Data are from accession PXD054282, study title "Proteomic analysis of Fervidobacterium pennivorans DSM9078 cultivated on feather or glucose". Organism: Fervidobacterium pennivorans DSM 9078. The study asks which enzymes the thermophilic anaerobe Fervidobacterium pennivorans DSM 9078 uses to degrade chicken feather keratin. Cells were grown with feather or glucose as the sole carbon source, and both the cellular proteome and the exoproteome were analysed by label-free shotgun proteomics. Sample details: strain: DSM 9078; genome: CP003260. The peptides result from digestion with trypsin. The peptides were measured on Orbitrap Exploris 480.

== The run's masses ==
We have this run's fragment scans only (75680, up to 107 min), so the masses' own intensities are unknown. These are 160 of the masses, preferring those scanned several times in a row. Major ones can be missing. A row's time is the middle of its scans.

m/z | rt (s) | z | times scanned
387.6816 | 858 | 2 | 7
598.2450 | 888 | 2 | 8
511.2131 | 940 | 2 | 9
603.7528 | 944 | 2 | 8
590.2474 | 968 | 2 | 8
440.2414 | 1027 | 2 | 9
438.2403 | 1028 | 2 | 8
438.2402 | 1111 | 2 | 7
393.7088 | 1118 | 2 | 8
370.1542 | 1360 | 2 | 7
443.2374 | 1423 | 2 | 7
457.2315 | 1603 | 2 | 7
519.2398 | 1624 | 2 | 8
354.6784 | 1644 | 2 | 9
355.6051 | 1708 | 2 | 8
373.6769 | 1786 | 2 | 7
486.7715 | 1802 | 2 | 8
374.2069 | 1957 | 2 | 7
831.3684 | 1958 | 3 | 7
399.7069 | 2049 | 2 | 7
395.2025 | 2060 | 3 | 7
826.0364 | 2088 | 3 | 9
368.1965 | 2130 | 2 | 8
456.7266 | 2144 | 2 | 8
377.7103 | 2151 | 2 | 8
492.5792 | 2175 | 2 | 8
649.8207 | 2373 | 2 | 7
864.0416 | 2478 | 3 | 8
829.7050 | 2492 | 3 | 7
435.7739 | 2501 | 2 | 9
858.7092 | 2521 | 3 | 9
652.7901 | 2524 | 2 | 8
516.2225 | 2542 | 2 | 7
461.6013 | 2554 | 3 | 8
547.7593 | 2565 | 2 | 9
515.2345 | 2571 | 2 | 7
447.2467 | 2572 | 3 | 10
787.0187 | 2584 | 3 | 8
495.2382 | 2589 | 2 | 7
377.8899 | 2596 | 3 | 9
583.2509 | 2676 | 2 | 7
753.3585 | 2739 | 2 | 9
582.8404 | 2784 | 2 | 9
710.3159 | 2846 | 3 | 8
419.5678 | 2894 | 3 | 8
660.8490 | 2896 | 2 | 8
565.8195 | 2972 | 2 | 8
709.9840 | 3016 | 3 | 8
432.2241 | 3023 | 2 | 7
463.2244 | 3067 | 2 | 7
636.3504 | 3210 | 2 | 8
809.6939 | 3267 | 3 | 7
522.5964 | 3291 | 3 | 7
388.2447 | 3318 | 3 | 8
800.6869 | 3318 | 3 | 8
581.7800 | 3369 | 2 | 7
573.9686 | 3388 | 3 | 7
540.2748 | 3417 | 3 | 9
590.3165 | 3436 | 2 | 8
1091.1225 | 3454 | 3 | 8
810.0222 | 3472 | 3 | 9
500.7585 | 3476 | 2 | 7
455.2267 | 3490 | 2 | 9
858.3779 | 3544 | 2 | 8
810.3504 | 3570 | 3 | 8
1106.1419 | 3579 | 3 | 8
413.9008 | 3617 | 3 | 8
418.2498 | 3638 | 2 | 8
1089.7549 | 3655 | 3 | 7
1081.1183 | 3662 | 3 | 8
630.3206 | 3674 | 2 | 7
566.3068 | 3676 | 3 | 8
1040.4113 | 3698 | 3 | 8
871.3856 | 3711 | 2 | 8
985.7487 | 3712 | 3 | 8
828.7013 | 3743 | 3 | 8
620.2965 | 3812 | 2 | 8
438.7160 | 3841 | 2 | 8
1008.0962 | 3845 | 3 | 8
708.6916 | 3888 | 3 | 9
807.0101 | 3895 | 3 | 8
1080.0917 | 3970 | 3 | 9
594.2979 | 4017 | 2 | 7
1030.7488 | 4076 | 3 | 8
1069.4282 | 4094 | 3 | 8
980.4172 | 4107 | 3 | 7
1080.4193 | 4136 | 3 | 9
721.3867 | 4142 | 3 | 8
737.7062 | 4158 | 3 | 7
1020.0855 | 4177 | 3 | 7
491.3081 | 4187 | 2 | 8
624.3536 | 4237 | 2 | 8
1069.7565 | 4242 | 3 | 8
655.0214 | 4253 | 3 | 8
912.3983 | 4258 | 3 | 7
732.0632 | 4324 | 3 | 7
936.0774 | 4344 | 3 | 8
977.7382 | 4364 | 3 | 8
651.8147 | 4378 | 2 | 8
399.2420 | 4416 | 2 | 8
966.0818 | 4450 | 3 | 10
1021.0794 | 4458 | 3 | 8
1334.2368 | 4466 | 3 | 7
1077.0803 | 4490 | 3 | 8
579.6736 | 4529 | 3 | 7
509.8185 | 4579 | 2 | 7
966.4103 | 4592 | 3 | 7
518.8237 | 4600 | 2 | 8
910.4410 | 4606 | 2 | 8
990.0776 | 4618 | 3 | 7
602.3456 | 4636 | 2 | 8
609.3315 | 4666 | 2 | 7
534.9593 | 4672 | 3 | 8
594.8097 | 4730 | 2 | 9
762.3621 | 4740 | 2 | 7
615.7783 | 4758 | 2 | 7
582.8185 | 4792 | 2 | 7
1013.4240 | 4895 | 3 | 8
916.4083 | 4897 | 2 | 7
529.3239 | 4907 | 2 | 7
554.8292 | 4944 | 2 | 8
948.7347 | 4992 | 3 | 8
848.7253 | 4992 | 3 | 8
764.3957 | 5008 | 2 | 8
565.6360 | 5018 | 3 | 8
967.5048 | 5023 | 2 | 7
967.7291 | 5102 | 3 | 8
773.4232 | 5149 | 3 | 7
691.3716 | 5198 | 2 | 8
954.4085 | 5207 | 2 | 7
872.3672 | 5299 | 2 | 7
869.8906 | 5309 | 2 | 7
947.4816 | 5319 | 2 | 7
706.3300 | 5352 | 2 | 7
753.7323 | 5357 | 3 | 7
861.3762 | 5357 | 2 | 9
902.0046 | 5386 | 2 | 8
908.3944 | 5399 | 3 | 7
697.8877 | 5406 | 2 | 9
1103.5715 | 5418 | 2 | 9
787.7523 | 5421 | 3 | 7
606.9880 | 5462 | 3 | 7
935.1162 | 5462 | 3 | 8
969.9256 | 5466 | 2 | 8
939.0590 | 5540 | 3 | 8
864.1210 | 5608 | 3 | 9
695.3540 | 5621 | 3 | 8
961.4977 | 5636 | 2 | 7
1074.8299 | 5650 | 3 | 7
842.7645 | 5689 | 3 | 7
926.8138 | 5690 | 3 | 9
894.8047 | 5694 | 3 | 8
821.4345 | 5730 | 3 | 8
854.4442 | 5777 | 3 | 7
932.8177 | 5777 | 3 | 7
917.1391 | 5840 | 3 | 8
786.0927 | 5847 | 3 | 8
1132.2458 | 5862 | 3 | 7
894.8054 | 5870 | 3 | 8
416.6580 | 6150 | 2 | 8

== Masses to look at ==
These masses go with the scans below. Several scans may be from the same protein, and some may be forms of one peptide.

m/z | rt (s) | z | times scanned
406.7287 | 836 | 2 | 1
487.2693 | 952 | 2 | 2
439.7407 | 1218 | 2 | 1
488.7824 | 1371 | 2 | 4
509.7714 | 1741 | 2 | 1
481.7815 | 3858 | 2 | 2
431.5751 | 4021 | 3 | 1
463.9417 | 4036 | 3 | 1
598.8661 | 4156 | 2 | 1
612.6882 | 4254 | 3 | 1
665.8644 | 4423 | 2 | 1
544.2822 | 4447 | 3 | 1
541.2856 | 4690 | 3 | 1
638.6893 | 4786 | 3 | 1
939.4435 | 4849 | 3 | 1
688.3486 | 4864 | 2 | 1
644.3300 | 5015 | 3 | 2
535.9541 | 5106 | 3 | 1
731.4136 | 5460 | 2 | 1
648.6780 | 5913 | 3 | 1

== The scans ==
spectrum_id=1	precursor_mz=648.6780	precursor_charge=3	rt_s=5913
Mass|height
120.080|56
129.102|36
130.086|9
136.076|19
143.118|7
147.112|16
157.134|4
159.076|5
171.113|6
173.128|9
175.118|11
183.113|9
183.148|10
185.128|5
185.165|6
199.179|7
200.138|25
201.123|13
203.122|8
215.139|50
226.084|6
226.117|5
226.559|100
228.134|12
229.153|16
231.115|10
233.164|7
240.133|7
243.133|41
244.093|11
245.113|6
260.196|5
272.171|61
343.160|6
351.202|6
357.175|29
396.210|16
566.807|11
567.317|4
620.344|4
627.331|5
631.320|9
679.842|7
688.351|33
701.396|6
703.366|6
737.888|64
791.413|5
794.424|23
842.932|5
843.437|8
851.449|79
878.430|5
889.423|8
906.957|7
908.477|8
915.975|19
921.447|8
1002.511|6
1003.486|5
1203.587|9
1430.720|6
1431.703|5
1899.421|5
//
Fragment matches: 175.118 -> y_1 +R | 272.171 -> y_2 +P | 791.413 -> y_6 | 396.210 -> y_6^2 | 566.807 -> y_9^2 +ILD | 688.351 -> y_11^2 +NE | 737.888 -> y_12^2 +V | 794.424 -> y_13^2 +I | 851.449 -> y_14^2 +N | 915.975 -> y_15^2 +E | 243.133 -> b_2 +LE | 357.175 -> b_3 +N | 889.423 -> y_7-NH3 | 679.842 -> y_11-NH3^2 | 842.932 -> y_14-NH3^2 | 906.957 -> y_15-H2O^2 | 908.477 -> b_8-NH3 | 215.139 -> a_2 | 200.138 -> int. NI-CO | 226.084 -> int. EN-H2O | 228.134 -> int. NI | 244.093 -> int. EN | 343.160 -> int. VNE | 120.080 -> imm(F) | 843.437 -> y_14-NH3^2 iso1
Peptide: LENIVNEILDFSREPR
Estimated probability: 0.99

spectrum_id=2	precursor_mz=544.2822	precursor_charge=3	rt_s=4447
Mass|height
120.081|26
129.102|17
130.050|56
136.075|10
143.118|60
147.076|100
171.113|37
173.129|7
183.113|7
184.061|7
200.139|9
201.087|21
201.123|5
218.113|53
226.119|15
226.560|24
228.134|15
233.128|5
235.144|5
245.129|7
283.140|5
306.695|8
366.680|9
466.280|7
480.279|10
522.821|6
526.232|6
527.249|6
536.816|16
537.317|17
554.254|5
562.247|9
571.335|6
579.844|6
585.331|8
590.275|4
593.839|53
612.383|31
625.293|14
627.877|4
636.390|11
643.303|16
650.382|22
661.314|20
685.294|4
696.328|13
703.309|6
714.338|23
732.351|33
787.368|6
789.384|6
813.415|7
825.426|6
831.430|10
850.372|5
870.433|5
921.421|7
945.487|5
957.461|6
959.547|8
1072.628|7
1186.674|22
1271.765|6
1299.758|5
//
Fragment matches: none
Peptide: none found

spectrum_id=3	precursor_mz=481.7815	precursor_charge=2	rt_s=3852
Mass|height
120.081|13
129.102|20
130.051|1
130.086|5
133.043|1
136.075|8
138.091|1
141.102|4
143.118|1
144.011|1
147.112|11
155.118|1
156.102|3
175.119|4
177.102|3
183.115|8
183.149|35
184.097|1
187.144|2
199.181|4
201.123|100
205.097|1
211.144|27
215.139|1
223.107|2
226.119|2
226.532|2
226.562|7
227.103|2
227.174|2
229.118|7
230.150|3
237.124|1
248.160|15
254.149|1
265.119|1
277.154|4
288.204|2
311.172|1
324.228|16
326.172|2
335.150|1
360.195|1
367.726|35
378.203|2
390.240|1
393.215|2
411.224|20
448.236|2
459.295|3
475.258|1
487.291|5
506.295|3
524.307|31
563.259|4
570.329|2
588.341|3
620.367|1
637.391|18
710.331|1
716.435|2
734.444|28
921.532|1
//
Fragment matches: 147.112 -> y_1 +K | 248.160 -> y_2 +T | 411.224 -> y_3 +Y | 524.307 -> y_4 +I | 637.391 -> y_5 +I | 734.444 -> y_6 +P | 367.726 -> y_6^2 | 229.118 -> b_2 +DL | 326.172 -> b_3 +P | 129.102 -> y_1-H2O | 130.086 -> y_1-NH3 | 230.150 -> y_2-H2O | 393.215 -> y_3-H2O | 506.295 -> y_4-H2O | 620.367 -> y_5-NH3 | 716.435 -> y_6-H2O | 201.123 -> a_2 | 183.149 -> int. LP-CO | 199.181 -> int. II-CO | 211.144 -> int. LP | 227.174 -> int. II | 237.124 -> int. YT-CO | 265.119 -> int. YT | 277.154 -> int. IY | 324.228 -> int. LPI | 378.203 -> int. IYT | 390.240 -> int. IIY | 487.291 -> int. PIIY | 588.341 -> int. PIIYT | 136.075 -> imm(Y)
Peptide: DLPIIYTK
Estimated probability: 0.99

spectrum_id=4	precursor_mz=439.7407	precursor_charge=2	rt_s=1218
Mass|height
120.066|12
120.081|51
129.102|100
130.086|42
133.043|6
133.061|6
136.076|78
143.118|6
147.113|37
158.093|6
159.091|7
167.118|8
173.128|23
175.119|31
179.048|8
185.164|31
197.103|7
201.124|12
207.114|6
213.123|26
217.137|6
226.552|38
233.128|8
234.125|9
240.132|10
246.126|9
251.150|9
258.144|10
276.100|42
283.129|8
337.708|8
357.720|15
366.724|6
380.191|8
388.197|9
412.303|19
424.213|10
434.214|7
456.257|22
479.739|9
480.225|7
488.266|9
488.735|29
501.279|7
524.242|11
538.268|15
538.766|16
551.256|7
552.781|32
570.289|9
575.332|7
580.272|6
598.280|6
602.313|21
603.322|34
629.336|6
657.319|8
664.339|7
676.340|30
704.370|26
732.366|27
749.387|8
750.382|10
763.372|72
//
Fragment matches: 147.113 -> y_1 +K | 456.257 -> b_4 | 603.322 -> b_5 +F | 732.366 -> b_6 +E | 129.102 -> y_1-H2O | 130.086 -> y_1-NH3 | 258.144 -> y_2-H2O | 197.103 -> b_2-NH3 | 575.332 -> a_5 | 704.370 -> a_6 | 120.081 -> imm(F)
Peptide: GRIEFEK
Estimated probability: 0.85

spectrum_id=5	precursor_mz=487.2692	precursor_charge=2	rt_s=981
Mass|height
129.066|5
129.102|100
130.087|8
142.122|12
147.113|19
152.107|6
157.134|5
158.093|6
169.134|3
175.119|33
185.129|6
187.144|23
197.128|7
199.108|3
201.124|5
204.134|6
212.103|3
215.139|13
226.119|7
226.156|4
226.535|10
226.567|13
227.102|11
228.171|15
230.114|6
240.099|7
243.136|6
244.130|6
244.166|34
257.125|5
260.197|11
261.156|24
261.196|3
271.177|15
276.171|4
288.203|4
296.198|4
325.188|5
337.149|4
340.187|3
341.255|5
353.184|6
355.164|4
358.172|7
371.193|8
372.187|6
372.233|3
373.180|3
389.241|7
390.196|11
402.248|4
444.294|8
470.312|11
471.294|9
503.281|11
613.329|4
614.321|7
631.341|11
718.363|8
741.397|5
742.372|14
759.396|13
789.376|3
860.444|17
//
Fragment matches: 147.113 -> y_1 +K | 261.156 -> y_2 +N | 390.196 -> y_3 +E | 503.281 -> y_4 +I | 631.341 -> y_5 +Q | 759.396 -> y_6 +Q | 860.444 -> y_7 +T | 215.139 -> b_2 +LT | 129.102 -> y_1-H2O | 130.087 -> y_1-NH3 | 244.130 -> y_2-NH3 | 372.187 -> y_3-H2O | 243.136 -> y_4-H2O^2 | 613.329 -> y_5-H2O | 614.321 -> y_5-NH3 | 741.397 -> y_6-H2O | 742.372 -> y_6-NH3 | 371.193 -> y_6-H2O^2 | 197.128 -> b_2-H2O | 325.188 -> b_3-H2O | 187.144 -> a_2 | 358.172 -> int. TQQ
Peptide: LTQQIENK
Estimated probability: 0.99

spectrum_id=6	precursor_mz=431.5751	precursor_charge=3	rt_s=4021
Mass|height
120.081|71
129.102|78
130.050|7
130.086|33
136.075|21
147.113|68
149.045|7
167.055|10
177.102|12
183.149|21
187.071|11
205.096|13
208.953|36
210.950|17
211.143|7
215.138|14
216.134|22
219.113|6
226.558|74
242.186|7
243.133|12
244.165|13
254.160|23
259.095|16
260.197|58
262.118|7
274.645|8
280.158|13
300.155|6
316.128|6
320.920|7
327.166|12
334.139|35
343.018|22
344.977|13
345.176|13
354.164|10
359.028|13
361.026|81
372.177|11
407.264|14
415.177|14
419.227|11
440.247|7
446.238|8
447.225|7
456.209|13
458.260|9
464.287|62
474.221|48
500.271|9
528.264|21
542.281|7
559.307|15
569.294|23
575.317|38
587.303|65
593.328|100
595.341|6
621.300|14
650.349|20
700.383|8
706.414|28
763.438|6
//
Fragment matches: 147.113 -> y_1 +K | 260.197 -> y_2 +L | 407.264 -> y_3 +F | 464.287 -> y_4 +G | 593.328 -> y_5 +E | 706.414 -> y_6 +L | 216.134 -> b_2 +SK | 345.176 -> b_3 +E | 474.221 -> b_4 +E | 587.303 -> b_5 +L | 700.383 -> b_6 +L | 129.102 -> y_1-H2O | 130.086 -> y_1-NH3 | 242.186 -> y_2-H2O | 575.317 -> y_5-H2O | 327.166 -> b_3-H2O | 456.209 -> b_4-H2O | 569.294 -> b_5-H2O | 559.307 -> a_5 | 177.102 -> int. GF-CO | 187.071 -> int. EG | 205.096 -> int. GF | 215.138 -> int. EL-CO | 243.133 -> int. EL | 300.155 -> int. LEG | 316.128 -> int. EGF-H2O | 334.139 -> int. EGF | 354.164 -> int. EEL-H2O | 372.177 -> int. EEL | 447.225 -> int. LEGF | 500.271 -> int. KEEL | 120.081 -> imm(F)
Peptide: SKEELLEGFLK
Estimated probability: 0.99

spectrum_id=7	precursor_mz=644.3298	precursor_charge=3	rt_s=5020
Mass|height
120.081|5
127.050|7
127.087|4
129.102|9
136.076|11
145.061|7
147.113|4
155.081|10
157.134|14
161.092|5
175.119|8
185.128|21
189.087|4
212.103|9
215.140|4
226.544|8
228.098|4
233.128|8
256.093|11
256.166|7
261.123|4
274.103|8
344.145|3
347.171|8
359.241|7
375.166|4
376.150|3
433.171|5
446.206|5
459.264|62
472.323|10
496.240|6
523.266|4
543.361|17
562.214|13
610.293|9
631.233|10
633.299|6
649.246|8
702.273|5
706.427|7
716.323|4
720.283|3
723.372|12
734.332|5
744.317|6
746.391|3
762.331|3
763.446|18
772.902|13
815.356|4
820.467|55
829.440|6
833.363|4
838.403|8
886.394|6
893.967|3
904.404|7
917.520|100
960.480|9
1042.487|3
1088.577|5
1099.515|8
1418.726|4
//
Fragment matches: 147.113 -> y_1 +K | 496.240 -> y_4 +GYE | 633.299 -> y_5 +H | 746.391 -> y_6 +L | 960.480 -> y_8 +DV | 1088.577 -> y_9 +K | 723.372 -> y_12^2 +DEL | 772.902 -> y_13^2 +V | 829.440 -> y_14^2 +I | 893.967 -> y_15^2 +E | 145.061 -> b_2 +GS | 274.103 -> b_3 +E | 129.102 -> y_1-H2O | 127.050 -> b_2-H2O | 256.093 -> b_3-H2O | 1418.726 -> b_13-NH3 | 136.076 -> imm(Y)
Peptide: GSEIVDELKDVLHGYEK
Estimated probability: 0.99

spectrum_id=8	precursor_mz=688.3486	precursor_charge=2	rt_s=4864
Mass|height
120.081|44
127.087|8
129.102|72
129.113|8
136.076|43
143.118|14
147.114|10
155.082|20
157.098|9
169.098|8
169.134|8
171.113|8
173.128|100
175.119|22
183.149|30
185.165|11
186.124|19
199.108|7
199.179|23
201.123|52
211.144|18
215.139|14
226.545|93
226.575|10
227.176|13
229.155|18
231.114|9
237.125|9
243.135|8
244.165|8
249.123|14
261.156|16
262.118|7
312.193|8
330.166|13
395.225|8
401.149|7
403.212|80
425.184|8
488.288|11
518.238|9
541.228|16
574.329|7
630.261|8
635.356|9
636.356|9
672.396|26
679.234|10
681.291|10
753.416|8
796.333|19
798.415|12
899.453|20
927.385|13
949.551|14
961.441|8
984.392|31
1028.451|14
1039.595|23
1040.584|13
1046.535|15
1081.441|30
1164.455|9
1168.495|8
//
Fragment matches: 147.114 -> y_1 +K | 261.156 -> y_2 +N | 488.288 -> y_4 +NI | 635.356 -> y_5 +F | 798.415 -> y_6 +Y | 899.453 -> y_7 +T | 1046.535 -> y_8 +F | 201.123 -> b_2 +SL | 330.166 -> b_3 +E | 129.102 -> y_1-H2O | 173.128 -> a_2 | 425.184 -> int. YFN | 541.228 -> int. EFTY | 120.081 -> imm(F) | 136.076 -> imm(Y)
Peptide: SLEFTYFNINK
Estimated probability: 0.99

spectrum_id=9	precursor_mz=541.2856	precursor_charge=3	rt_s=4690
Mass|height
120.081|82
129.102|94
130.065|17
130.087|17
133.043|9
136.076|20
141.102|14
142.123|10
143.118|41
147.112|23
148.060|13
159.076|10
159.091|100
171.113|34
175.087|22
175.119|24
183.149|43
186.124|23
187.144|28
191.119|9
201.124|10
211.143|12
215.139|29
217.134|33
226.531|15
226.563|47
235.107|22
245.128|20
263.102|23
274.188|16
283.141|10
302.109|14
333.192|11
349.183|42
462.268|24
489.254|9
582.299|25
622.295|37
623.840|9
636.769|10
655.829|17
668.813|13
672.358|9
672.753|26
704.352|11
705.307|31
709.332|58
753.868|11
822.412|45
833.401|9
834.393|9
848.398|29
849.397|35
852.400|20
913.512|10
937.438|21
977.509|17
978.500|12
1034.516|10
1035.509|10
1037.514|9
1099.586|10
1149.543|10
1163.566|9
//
Fragment matches: 175.119 -> y_1 +R | 977.509 -> y_8 | 489.254 -> y_8^2 | 1163.566 -> y_9 +W | 582.299 -> y_9^2 | 655.829 -> y_10^2 +F | 704.352 -> y_11^2 +P | 215.139 -> b_2 +IT | 913.512 -> y_8-CH4SO | 1099.586 -> y_9-CH4SO | 672.358 -> y_11-CH4SO^2 | 187.144 -> a_2 | 120.081 -> imm(F) | 159.091 -> imm(W)
Peptide: ITPFWDADKLM(+15.99)LR
Estimated probability: 0.90

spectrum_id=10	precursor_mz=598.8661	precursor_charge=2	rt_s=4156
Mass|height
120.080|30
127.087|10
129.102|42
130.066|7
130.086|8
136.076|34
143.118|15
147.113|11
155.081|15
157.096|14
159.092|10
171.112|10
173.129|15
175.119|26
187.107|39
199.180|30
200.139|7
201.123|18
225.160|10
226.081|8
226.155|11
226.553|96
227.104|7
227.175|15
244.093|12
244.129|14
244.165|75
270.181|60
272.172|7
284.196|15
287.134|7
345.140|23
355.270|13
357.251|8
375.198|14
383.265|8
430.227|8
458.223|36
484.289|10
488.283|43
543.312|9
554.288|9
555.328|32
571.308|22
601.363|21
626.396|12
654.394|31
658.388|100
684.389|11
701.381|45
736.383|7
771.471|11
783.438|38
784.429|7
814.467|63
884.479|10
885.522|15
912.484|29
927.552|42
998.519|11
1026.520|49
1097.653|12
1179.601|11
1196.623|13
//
Fragment matches: 147.113 -> y_1 +K | 244.165 -> y_2 +P | 357.251 -> y_3 +I | 701.381 -> y_6 +TNE | 814.467 -> y_7 +L | 927.552 -> y_8 +I | 1097.653 -> y_10 +GI | 157.096 -> b_2 +VG | 270.181 -> b_3 +I | 383.265 -> b_4 +I | 130.086 -> y_1-NH3 | 226.155 -> y_2-H2O | 129.102 -> a_2 | 355.270 -> a_4 | 284.196 -> int. GII | 345.140 -> int. TNE | 458.223 -> int. LTNE
Peptide: VGIILTNEIPK
Estimated probability: 0.99

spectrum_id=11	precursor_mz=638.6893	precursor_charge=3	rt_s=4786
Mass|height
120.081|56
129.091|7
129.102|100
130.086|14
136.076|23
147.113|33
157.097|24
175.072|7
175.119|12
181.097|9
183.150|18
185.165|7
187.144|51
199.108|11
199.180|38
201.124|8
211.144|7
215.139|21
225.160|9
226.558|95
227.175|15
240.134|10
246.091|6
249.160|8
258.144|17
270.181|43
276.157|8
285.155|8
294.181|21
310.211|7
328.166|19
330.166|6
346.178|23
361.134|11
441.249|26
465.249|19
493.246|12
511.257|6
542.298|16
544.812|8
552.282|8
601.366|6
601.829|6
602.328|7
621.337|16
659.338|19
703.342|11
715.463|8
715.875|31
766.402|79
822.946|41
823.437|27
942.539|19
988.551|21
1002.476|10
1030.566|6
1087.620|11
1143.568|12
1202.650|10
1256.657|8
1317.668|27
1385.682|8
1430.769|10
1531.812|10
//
Fragment matches: 147.113 -> y_1 +K | 276.157 -> y_2 +E | 988.551 -> y_8 | 1087.620 -> y_9 +V | 1202.650 -> y_10 +D | 601.829 -> y_10^2 | 1317.668 -> y_11 +D | 659.338 -> y_11^2 | 1430.769 -> y_12 +L | 715.875 -> y_12^2 | 1531.812 -> y_13 +T | 766.402 -> y_13^2 | 822.946 -> y_14^2 +I | 157.097 -> b_2 +GV | 270.181 -> b_3 +I | 130.086 -> y_1-NH3 | 258.144 -> y_2-H2O | 129.102 -> a_2 | 187.144 -> int. IT-CO | 199.180 -> int. II-CO | 201.124 -> int. VT | 215.139 -> int. IT | 227.175 -> int. II | 330.166 -> int. TLD | 602.328 -> y_10^2 iso1
Peptide: GVIITLDDVTERVNLEK
Estimated probability: 0.99

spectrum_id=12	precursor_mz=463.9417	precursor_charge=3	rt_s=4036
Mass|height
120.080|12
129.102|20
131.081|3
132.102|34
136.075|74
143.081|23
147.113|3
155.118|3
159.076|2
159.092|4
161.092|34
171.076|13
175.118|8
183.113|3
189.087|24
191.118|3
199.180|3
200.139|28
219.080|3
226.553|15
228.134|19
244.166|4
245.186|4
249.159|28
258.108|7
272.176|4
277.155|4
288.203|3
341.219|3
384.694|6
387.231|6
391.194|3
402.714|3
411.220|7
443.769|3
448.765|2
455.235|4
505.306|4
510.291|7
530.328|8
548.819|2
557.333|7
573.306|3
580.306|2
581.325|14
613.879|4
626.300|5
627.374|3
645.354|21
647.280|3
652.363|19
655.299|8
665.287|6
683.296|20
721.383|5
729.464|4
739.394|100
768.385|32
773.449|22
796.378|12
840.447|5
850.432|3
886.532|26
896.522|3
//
Fragment matches: 175.118 -> y_1 +R | 288.203 -> y_2 +L | 530.328 -> y_4 +EI | 645.354 -> y_5 +D | 773.449 -> y_6 +K | 387.231 -> y_6^2 | 886.532 -> y_7 +I | 443.769 -> y_7^2 | 557.333 -> y_9^2 +NI | 613.879 -> y_10^2 +I | 277.155 -> b_2 +YI | 391.194 -> b_3 +N | 548.819 -> y_9-NH3^2 | 249.159 -> a_2 | 341.219 -> int. INI | 136.075 -> imm(Y)
Peptide: YINIIKDEILR
Estimated probability: 0.99

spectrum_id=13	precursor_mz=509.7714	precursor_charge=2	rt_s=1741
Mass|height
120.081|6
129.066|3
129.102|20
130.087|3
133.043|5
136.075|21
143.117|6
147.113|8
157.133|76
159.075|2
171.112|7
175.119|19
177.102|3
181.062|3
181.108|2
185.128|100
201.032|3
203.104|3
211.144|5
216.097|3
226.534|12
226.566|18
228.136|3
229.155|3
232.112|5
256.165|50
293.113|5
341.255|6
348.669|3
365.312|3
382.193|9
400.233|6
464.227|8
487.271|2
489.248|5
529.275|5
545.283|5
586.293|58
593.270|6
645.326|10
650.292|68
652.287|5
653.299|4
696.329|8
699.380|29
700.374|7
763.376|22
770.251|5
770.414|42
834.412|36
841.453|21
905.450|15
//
Fragment matches: 175.119 -> y_1 +R | 464.227 -> y_4 +M(+15.99)AA | 593.270 -> y_5 +E | 650.292 -> y_6 +G | 763.376 -> y_7 +L | 382.193 -> y_7^2 | 834.412 -> y_8 +A | 905.450 -> y_9 +A | 185.128 -> b_2 +LA | 256.165 -> b_3 +A | 529.275 -> y_5-CH4SO | 586.293 -> y_6-CH4SO | 699.380 -> y_7-CH4SO | 770.414 -> y_8-CH4SO | 841.453 -> y_9-CH4SO | 157.133 -> a_2 | 143.117 -> int. LG-CO | 171.112 -> int. LG
Peptide: LAALGEM(+15.99)AAR
Estimated probability: 0.99

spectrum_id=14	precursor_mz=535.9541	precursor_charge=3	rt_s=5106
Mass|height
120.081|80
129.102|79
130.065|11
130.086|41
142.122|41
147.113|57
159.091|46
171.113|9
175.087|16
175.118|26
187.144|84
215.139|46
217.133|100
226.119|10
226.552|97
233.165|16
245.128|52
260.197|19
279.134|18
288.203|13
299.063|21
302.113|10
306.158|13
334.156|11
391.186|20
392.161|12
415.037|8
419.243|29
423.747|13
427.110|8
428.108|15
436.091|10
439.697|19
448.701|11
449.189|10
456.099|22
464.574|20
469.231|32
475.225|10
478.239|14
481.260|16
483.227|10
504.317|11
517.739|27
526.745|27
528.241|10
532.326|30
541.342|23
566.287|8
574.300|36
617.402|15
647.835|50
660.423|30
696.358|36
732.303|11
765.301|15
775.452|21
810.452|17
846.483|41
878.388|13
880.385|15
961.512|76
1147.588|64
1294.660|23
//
Compared with scan 9, this peptide measures about 15.99 Da lighter. The peaks in common include that scan's b_2 and y_1. Shifted by that mass, divided by the ion's charge: that scan's y_8 to 961.512, y_8^2 to 481.260, y_9 to 1147.588, y_9^2 to 574.300, y_10^2 to 647.835.
Fragment matches: 175.118 -> y_1 +R | 288.203 -> y_2 +L | 419.243 -> y_3 +M | 532.326 -> y_4 +L | 660.423 -> y_5 +K | 775.452 -> y_6 +D | 846.483 -> y_7 +A | 423.747 -> y_7^2 | 961.512 -> y_8 +D | 481.260 -> y_8^2 | 1147.588 -> y_9 +W | 574.300 -> y_9^2 | 1294.660 -> y_10 +F | 647.835 -> y_10^2 | 696.358 -> y_11^2 +P | 464.574 -> y_11^3 | 215.139 -> b_2 +IT | 187.144 -> a_2 | 217.133 -> int. PF-CO | 245.128 -> int. PF | 302.113 -> int. WD | 306.158 -> int. FW-CO | 334.156 -> int. FW | 732.303 -> int. PFWDAD | 120.081 -> imm(F) | 159.091 -> imm(W)
Peptide: ITPFWDADKLMLR
Estimated probability: 0.99

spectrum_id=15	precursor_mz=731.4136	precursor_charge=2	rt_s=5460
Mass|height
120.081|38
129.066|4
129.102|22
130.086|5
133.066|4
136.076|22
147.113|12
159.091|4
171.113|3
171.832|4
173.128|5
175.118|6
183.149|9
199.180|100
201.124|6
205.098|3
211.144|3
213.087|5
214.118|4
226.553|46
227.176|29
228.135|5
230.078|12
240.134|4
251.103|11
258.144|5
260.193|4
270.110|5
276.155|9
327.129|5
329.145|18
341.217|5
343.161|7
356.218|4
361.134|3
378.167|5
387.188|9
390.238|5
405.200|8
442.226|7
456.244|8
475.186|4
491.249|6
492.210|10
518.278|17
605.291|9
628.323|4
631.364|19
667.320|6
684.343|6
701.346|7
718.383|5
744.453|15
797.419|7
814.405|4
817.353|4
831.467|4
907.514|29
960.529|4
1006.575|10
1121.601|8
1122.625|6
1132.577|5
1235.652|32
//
Fragment matches: 147.113 -> y_1 +K | 276.155 -> y_2 +E | 405.200 -> y_3 +E | 518.278 -> y_4 +L | 631.364 -> y_5 +L | 744.453 -> y_6 +I | 907.514 -> y_7 +Y | 1006.575 -> y_8 +V | 1121.601 -> y_9 +D | 1235.652 -> y_10 +N | 227.176 -> b_2 +LI | 341.217 -> b_3 +N | 456.244 -> b_4 +D | 718.383 -> b_6 +VY | 831.467 -> b_7 +I | 129.102 -> y_1-H2O | 130.086 -> y_1-NH3 | 258.144 -> y_2-H2O | 387.188 -> y_3-H2O | 701.346 -> b_6-NH3 | 199.180 -> a_2 | 228.135 -> int. IN | 230.078 -> int. ND | 329.145 -> int. NDV | 343.161 -> int. IND | 356.218 -> int. LLE | 378.167 -> int. DVY | 390.238 -> int. YIL | 491.249 -> int. DVYI | 492.210 -> int. NDVY | 136.076 -> imm(Y)
Peptide: LINDVYILLEEK
Estimated probability: 0.99

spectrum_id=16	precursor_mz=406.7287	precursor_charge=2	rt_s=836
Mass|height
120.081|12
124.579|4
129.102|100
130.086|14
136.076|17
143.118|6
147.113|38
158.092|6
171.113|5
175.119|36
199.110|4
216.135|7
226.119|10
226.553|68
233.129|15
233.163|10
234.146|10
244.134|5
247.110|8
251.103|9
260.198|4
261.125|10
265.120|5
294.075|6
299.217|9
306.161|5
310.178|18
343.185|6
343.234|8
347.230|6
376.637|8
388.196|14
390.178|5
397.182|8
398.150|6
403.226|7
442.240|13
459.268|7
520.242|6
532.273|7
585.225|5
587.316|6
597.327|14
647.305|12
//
Fragment matches: 147.113 -> y_1 +K | 234.146 -> y_2 +S | 347.230 -> y_3 +L | 597.327 -> y_5 +SY | 216.135 -> b_2 +SK | 129.102 -> y_1-H2O | 130.086 -> y_1-NH3 | 199.110 -> b_2-NH3 | 136.076 -> imm(Y)
Peptide: SKSYLSK
Estimated probability: 0.95

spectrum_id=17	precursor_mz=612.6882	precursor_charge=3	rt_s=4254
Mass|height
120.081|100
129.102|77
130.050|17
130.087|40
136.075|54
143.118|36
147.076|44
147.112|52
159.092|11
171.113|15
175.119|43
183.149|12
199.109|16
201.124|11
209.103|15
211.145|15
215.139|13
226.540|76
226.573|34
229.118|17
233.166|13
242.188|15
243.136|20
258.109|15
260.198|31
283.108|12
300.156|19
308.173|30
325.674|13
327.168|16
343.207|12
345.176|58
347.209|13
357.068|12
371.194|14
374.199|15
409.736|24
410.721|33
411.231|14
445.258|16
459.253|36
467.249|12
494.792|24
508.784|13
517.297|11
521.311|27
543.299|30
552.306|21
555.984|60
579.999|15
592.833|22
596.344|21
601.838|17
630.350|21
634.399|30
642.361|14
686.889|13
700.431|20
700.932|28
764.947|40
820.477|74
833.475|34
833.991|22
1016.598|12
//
Fragment matches: 147.112 -> y_1 +K | 260.198 -> y_2 +I | 521.311 -> y_5 +GGF | 634.399 -> y_6 +L | 820.477 -> y_8 +SV | 1016.598 -> y_10 +PV | 700.431 -> y_13^2 +LRN | 764.947 -> y_14^2 +E | 833.475 -> y_15^2 +H | 555.984 -> y_15^3 | 171.113 -> b_2 +VA | 308.173 -> b_3 +H | 410.721 -> b_7^2 | 459.253 -> b_8^2 +P | 508.784 -> b_9^2 +V | 552.306 -> b_10^2 +S | 601.838 -> b_11^2 +V | 686.889 -> b_13^2 +LG | 129.102 -> y_1-H2O | 130.087 -> y_1-NH3 | 242.188 -> y_2-H2O | 543.299 -> b_10-H2O^2 | 592.833 -> b_11-H2O^2 | 143.118 -> a_2 | 209.103 -> int. AH | 215.139 -> int. EL-CO | 243.136 -> int. EL | 120.081 -> imm(F) | 700.932 -> y_13^2 iso1
Peptide: VAHELRNPVSVLGGFIK
Estimated probability: 0.99

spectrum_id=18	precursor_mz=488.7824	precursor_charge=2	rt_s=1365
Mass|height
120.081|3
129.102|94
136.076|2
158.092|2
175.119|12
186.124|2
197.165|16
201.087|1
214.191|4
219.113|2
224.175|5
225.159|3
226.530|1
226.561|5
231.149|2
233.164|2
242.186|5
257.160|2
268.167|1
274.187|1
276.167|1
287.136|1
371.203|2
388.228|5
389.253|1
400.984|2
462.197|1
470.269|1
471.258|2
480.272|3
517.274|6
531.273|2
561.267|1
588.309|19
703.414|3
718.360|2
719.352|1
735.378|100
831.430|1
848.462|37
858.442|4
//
Fragment matches: 175.119 -> y_1 +R | 588.309 -> y_5 | 735.378 -> y_6 +F | 848.462 -> y_7 +I | 242.186 -> b_2 +KI | 389.253 -> b_3 +F | 158.092 -> y_1-NH3 | 287.136 -> y_2-NH3 | 831.430 -> y_7-NH3 | 224.175 -> b_2-H2O | 225.159 -> b_2-NH3 | 214.191 -> a_2 | 480.272 -> p-NH3^2 | 120.081 -> imm(F)
Peptide: KIFVANER
Estimated probability: 0.75

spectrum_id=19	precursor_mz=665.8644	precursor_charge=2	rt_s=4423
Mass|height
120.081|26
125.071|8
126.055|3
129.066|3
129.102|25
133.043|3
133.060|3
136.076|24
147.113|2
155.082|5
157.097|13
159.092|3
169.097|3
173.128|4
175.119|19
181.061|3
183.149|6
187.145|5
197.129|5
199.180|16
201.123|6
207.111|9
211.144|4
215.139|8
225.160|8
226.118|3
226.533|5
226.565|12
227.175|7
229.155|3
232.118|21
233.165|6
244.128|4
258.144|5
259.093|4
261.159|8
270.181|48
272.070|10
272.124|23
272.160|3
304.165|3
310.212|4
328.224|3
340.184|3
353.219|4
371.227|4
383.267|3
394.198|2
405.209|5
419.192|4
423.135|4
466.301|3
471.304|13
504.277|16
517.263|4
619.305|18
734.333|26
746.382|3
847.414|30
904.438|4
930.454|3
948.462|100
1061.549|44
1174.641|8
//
Against scan 11, this peptide measures about 583.33 Da lighter. Recurring here: scan 11's b_2 and b_3. Shifted by that mass: that scan's y_8 to 405.209 (y_3 here), y_9 to 504.277 (y_4 here), y_10 to 619.305 (y_5 here), y_11 to 734.333 (y_6 here), y_13 to 948.462 (y_8 here).
Fragment matches: 175.119 -> y_1 +R | 304.165 -> y_2 +E | 405.209 -> y_3 +T | 504.277 -> y_4 +V | 619.305 -> y_5 +D | 734.333 -> y_6 +D | 847.414 -> y_7 +L | 948.462 -> y_8 +T | 1061.549 -> y_9 +I | 1174.641 -> y_10 +I | 157.097 -> b_2 +GV | 270.181 -> b_3 +I | 383.267 -> b_4 +I | 930.454 -> y_8-H2O | 466.301 -> b_5-H2O | 129.102 -> a_2 | 173.128 -> int. VT-CO | 187.145 -> int. IT-CO | 197.129 -> int. IT-H2O | 199.180 -> int. II-CO | 201.123 -> int. VT | 215.139 -> int. IT | 227.175 -> int. II | 310.212 -> int. IIT-H2O | 328.224 -> int. IIT
Peptide: GVIITLDDVTER
Estimated probability: 0.99

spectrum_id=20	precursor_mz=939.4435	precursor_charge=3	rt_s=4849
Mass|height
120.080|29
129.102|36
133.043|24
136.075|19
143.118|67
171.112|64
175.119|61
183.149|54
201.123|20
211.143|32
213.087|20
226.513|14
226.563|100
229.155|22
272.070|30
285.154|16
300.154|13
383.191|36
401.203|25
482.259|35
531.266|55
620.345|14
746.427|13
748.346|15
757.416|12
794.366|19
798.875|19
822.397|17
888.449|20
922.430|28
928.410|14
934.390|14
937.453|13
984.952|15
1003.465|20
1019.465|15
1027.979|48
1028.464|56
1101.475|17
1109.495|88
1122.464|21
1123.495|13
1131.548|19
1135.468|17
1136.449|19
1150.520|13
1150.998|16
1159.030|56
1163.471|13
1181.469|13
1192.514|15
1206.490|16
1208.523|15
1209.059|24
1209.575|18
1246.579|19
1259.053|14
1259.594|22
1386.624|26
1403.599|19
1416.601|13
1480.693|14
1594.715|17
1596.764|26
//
Fragment matches: 175.119 -> y_1 +R | 620.345 -> y_5 | 757.416 -> y_6 +H | 888.449 -> y_7 +M | 1003.465 -> y_8 +D | 1246.579 -> y_10 +DK | 1480.693 -> y_12 +SF | 1594.715 -> y_13 +N | 1027.979 -> y_17^2 | 1109.495 -> y_18^2 +Y | 1159.030 -> y_19^2 +V | 171.112 -> b_2 +GI | 300.154 -> b_3 +E | 401.203 -> b_4 +T | 1123.495 -> b_10 | 1019.465 -> y_17-NH3^2 | 1150.520 -> y_19-NH3^2 | 383.191 -> b_4-H2O | 482.259 -> b_5-H2O | 143.118 -> a_2 | 201.123 -> int. TV | 120.080 -> imm(F) | 133.043 -> imm(C(cam)) | 136.075 -> imm(Y)
Peptide: GIETVVYSNC(+57.02)VNSFDKDMHNFALR
Estimated probability: 0.99

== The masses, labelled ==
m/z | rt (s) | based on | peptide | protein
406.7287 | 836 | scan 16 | SKSYLSK | histidine kinase (H9UDJ0)
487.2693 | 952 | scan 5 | LTQQIENK | histidine kinase (H9UDJ0)
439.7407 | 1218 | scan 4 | GRIEFEK | histidine kinase (H9UDJ0)
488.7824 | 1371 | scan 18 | KIFVANER (uncertain) | histidine kinase (H9UDJ0), if the peptide is right
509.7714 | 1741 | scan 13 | LAALGEM(+15.99)AAR | histidine kinase (H9UDJ0)
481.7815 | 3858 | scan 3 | DLPIIYTK | Nicotinamidase-like amidase (H9UBY1)
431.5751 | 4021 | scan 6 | SKEELLEGFLK | histidine kinase (H9UDJ0)
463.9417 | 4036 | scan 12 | YINIIKDEILR | histidine kinase (H9UDJ0)
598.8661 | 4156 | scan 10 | VGIILTNEIPK | histidine kinase (H9UDJ0)
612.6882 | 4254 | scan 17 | VAHELRNPVSVLGGFIK | histidine kinase (H9UDJ0)
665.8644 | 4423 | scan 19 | GVIITLDDVTER | histidine kinase (H9UDJ0)
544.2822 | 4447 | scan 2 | no label | -
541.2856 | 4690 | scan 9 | ITPFWDADKLM(+15.99)LR | histidine kinase (H9UDJ0)
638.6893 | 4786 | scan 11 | GVIITLDDVTERVNLEK | histidine kinase (H9UDJ0)
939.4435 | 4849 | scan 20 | GIETVVYSNC(+57.02)VNSFDKDMHNFALR | Nicotinamidase-like amidase (H9UBY1)
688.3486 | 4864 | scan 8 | SLEFTYFNINK | histidine kinase (H9UDJ0)
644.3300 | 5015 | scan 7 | GSEIVDELKDVLHGYEK | Nicotinamidase-like amidase (H9UBY1)
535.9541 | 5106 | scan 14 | ITPFWDADKLMLR | histidine kinase (H9UDJ0)
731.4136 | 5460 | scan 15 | LINDVYILLEEK | histidine kinase (H9UDJ0)
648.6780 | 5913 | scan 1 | LENIVNEILDFSREPR | histidine kinase (H9UDJ0)

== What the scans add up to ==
- Scans 1, 4, 5, 6, 8, 9, 10, 11, 12, 13, 14, 15, 16, 17 and 19: 14 peptides of histidine kinase (Ferpe_1515, H9UDJ0). These scans cover residues 108-118, 143-149, 165-175, 300-306, 433-440, 648-677, 685-711 and 726-775 of its 909 residues. Scan 18 may belong here too.
- Scans 3, 7 and 20: 3 peptides of Nicotinamidase-like amidase (Ferpe_0913, H9UBY1). These scans cover residues 43-50, 73-89 and 140-163 of its 174 residues.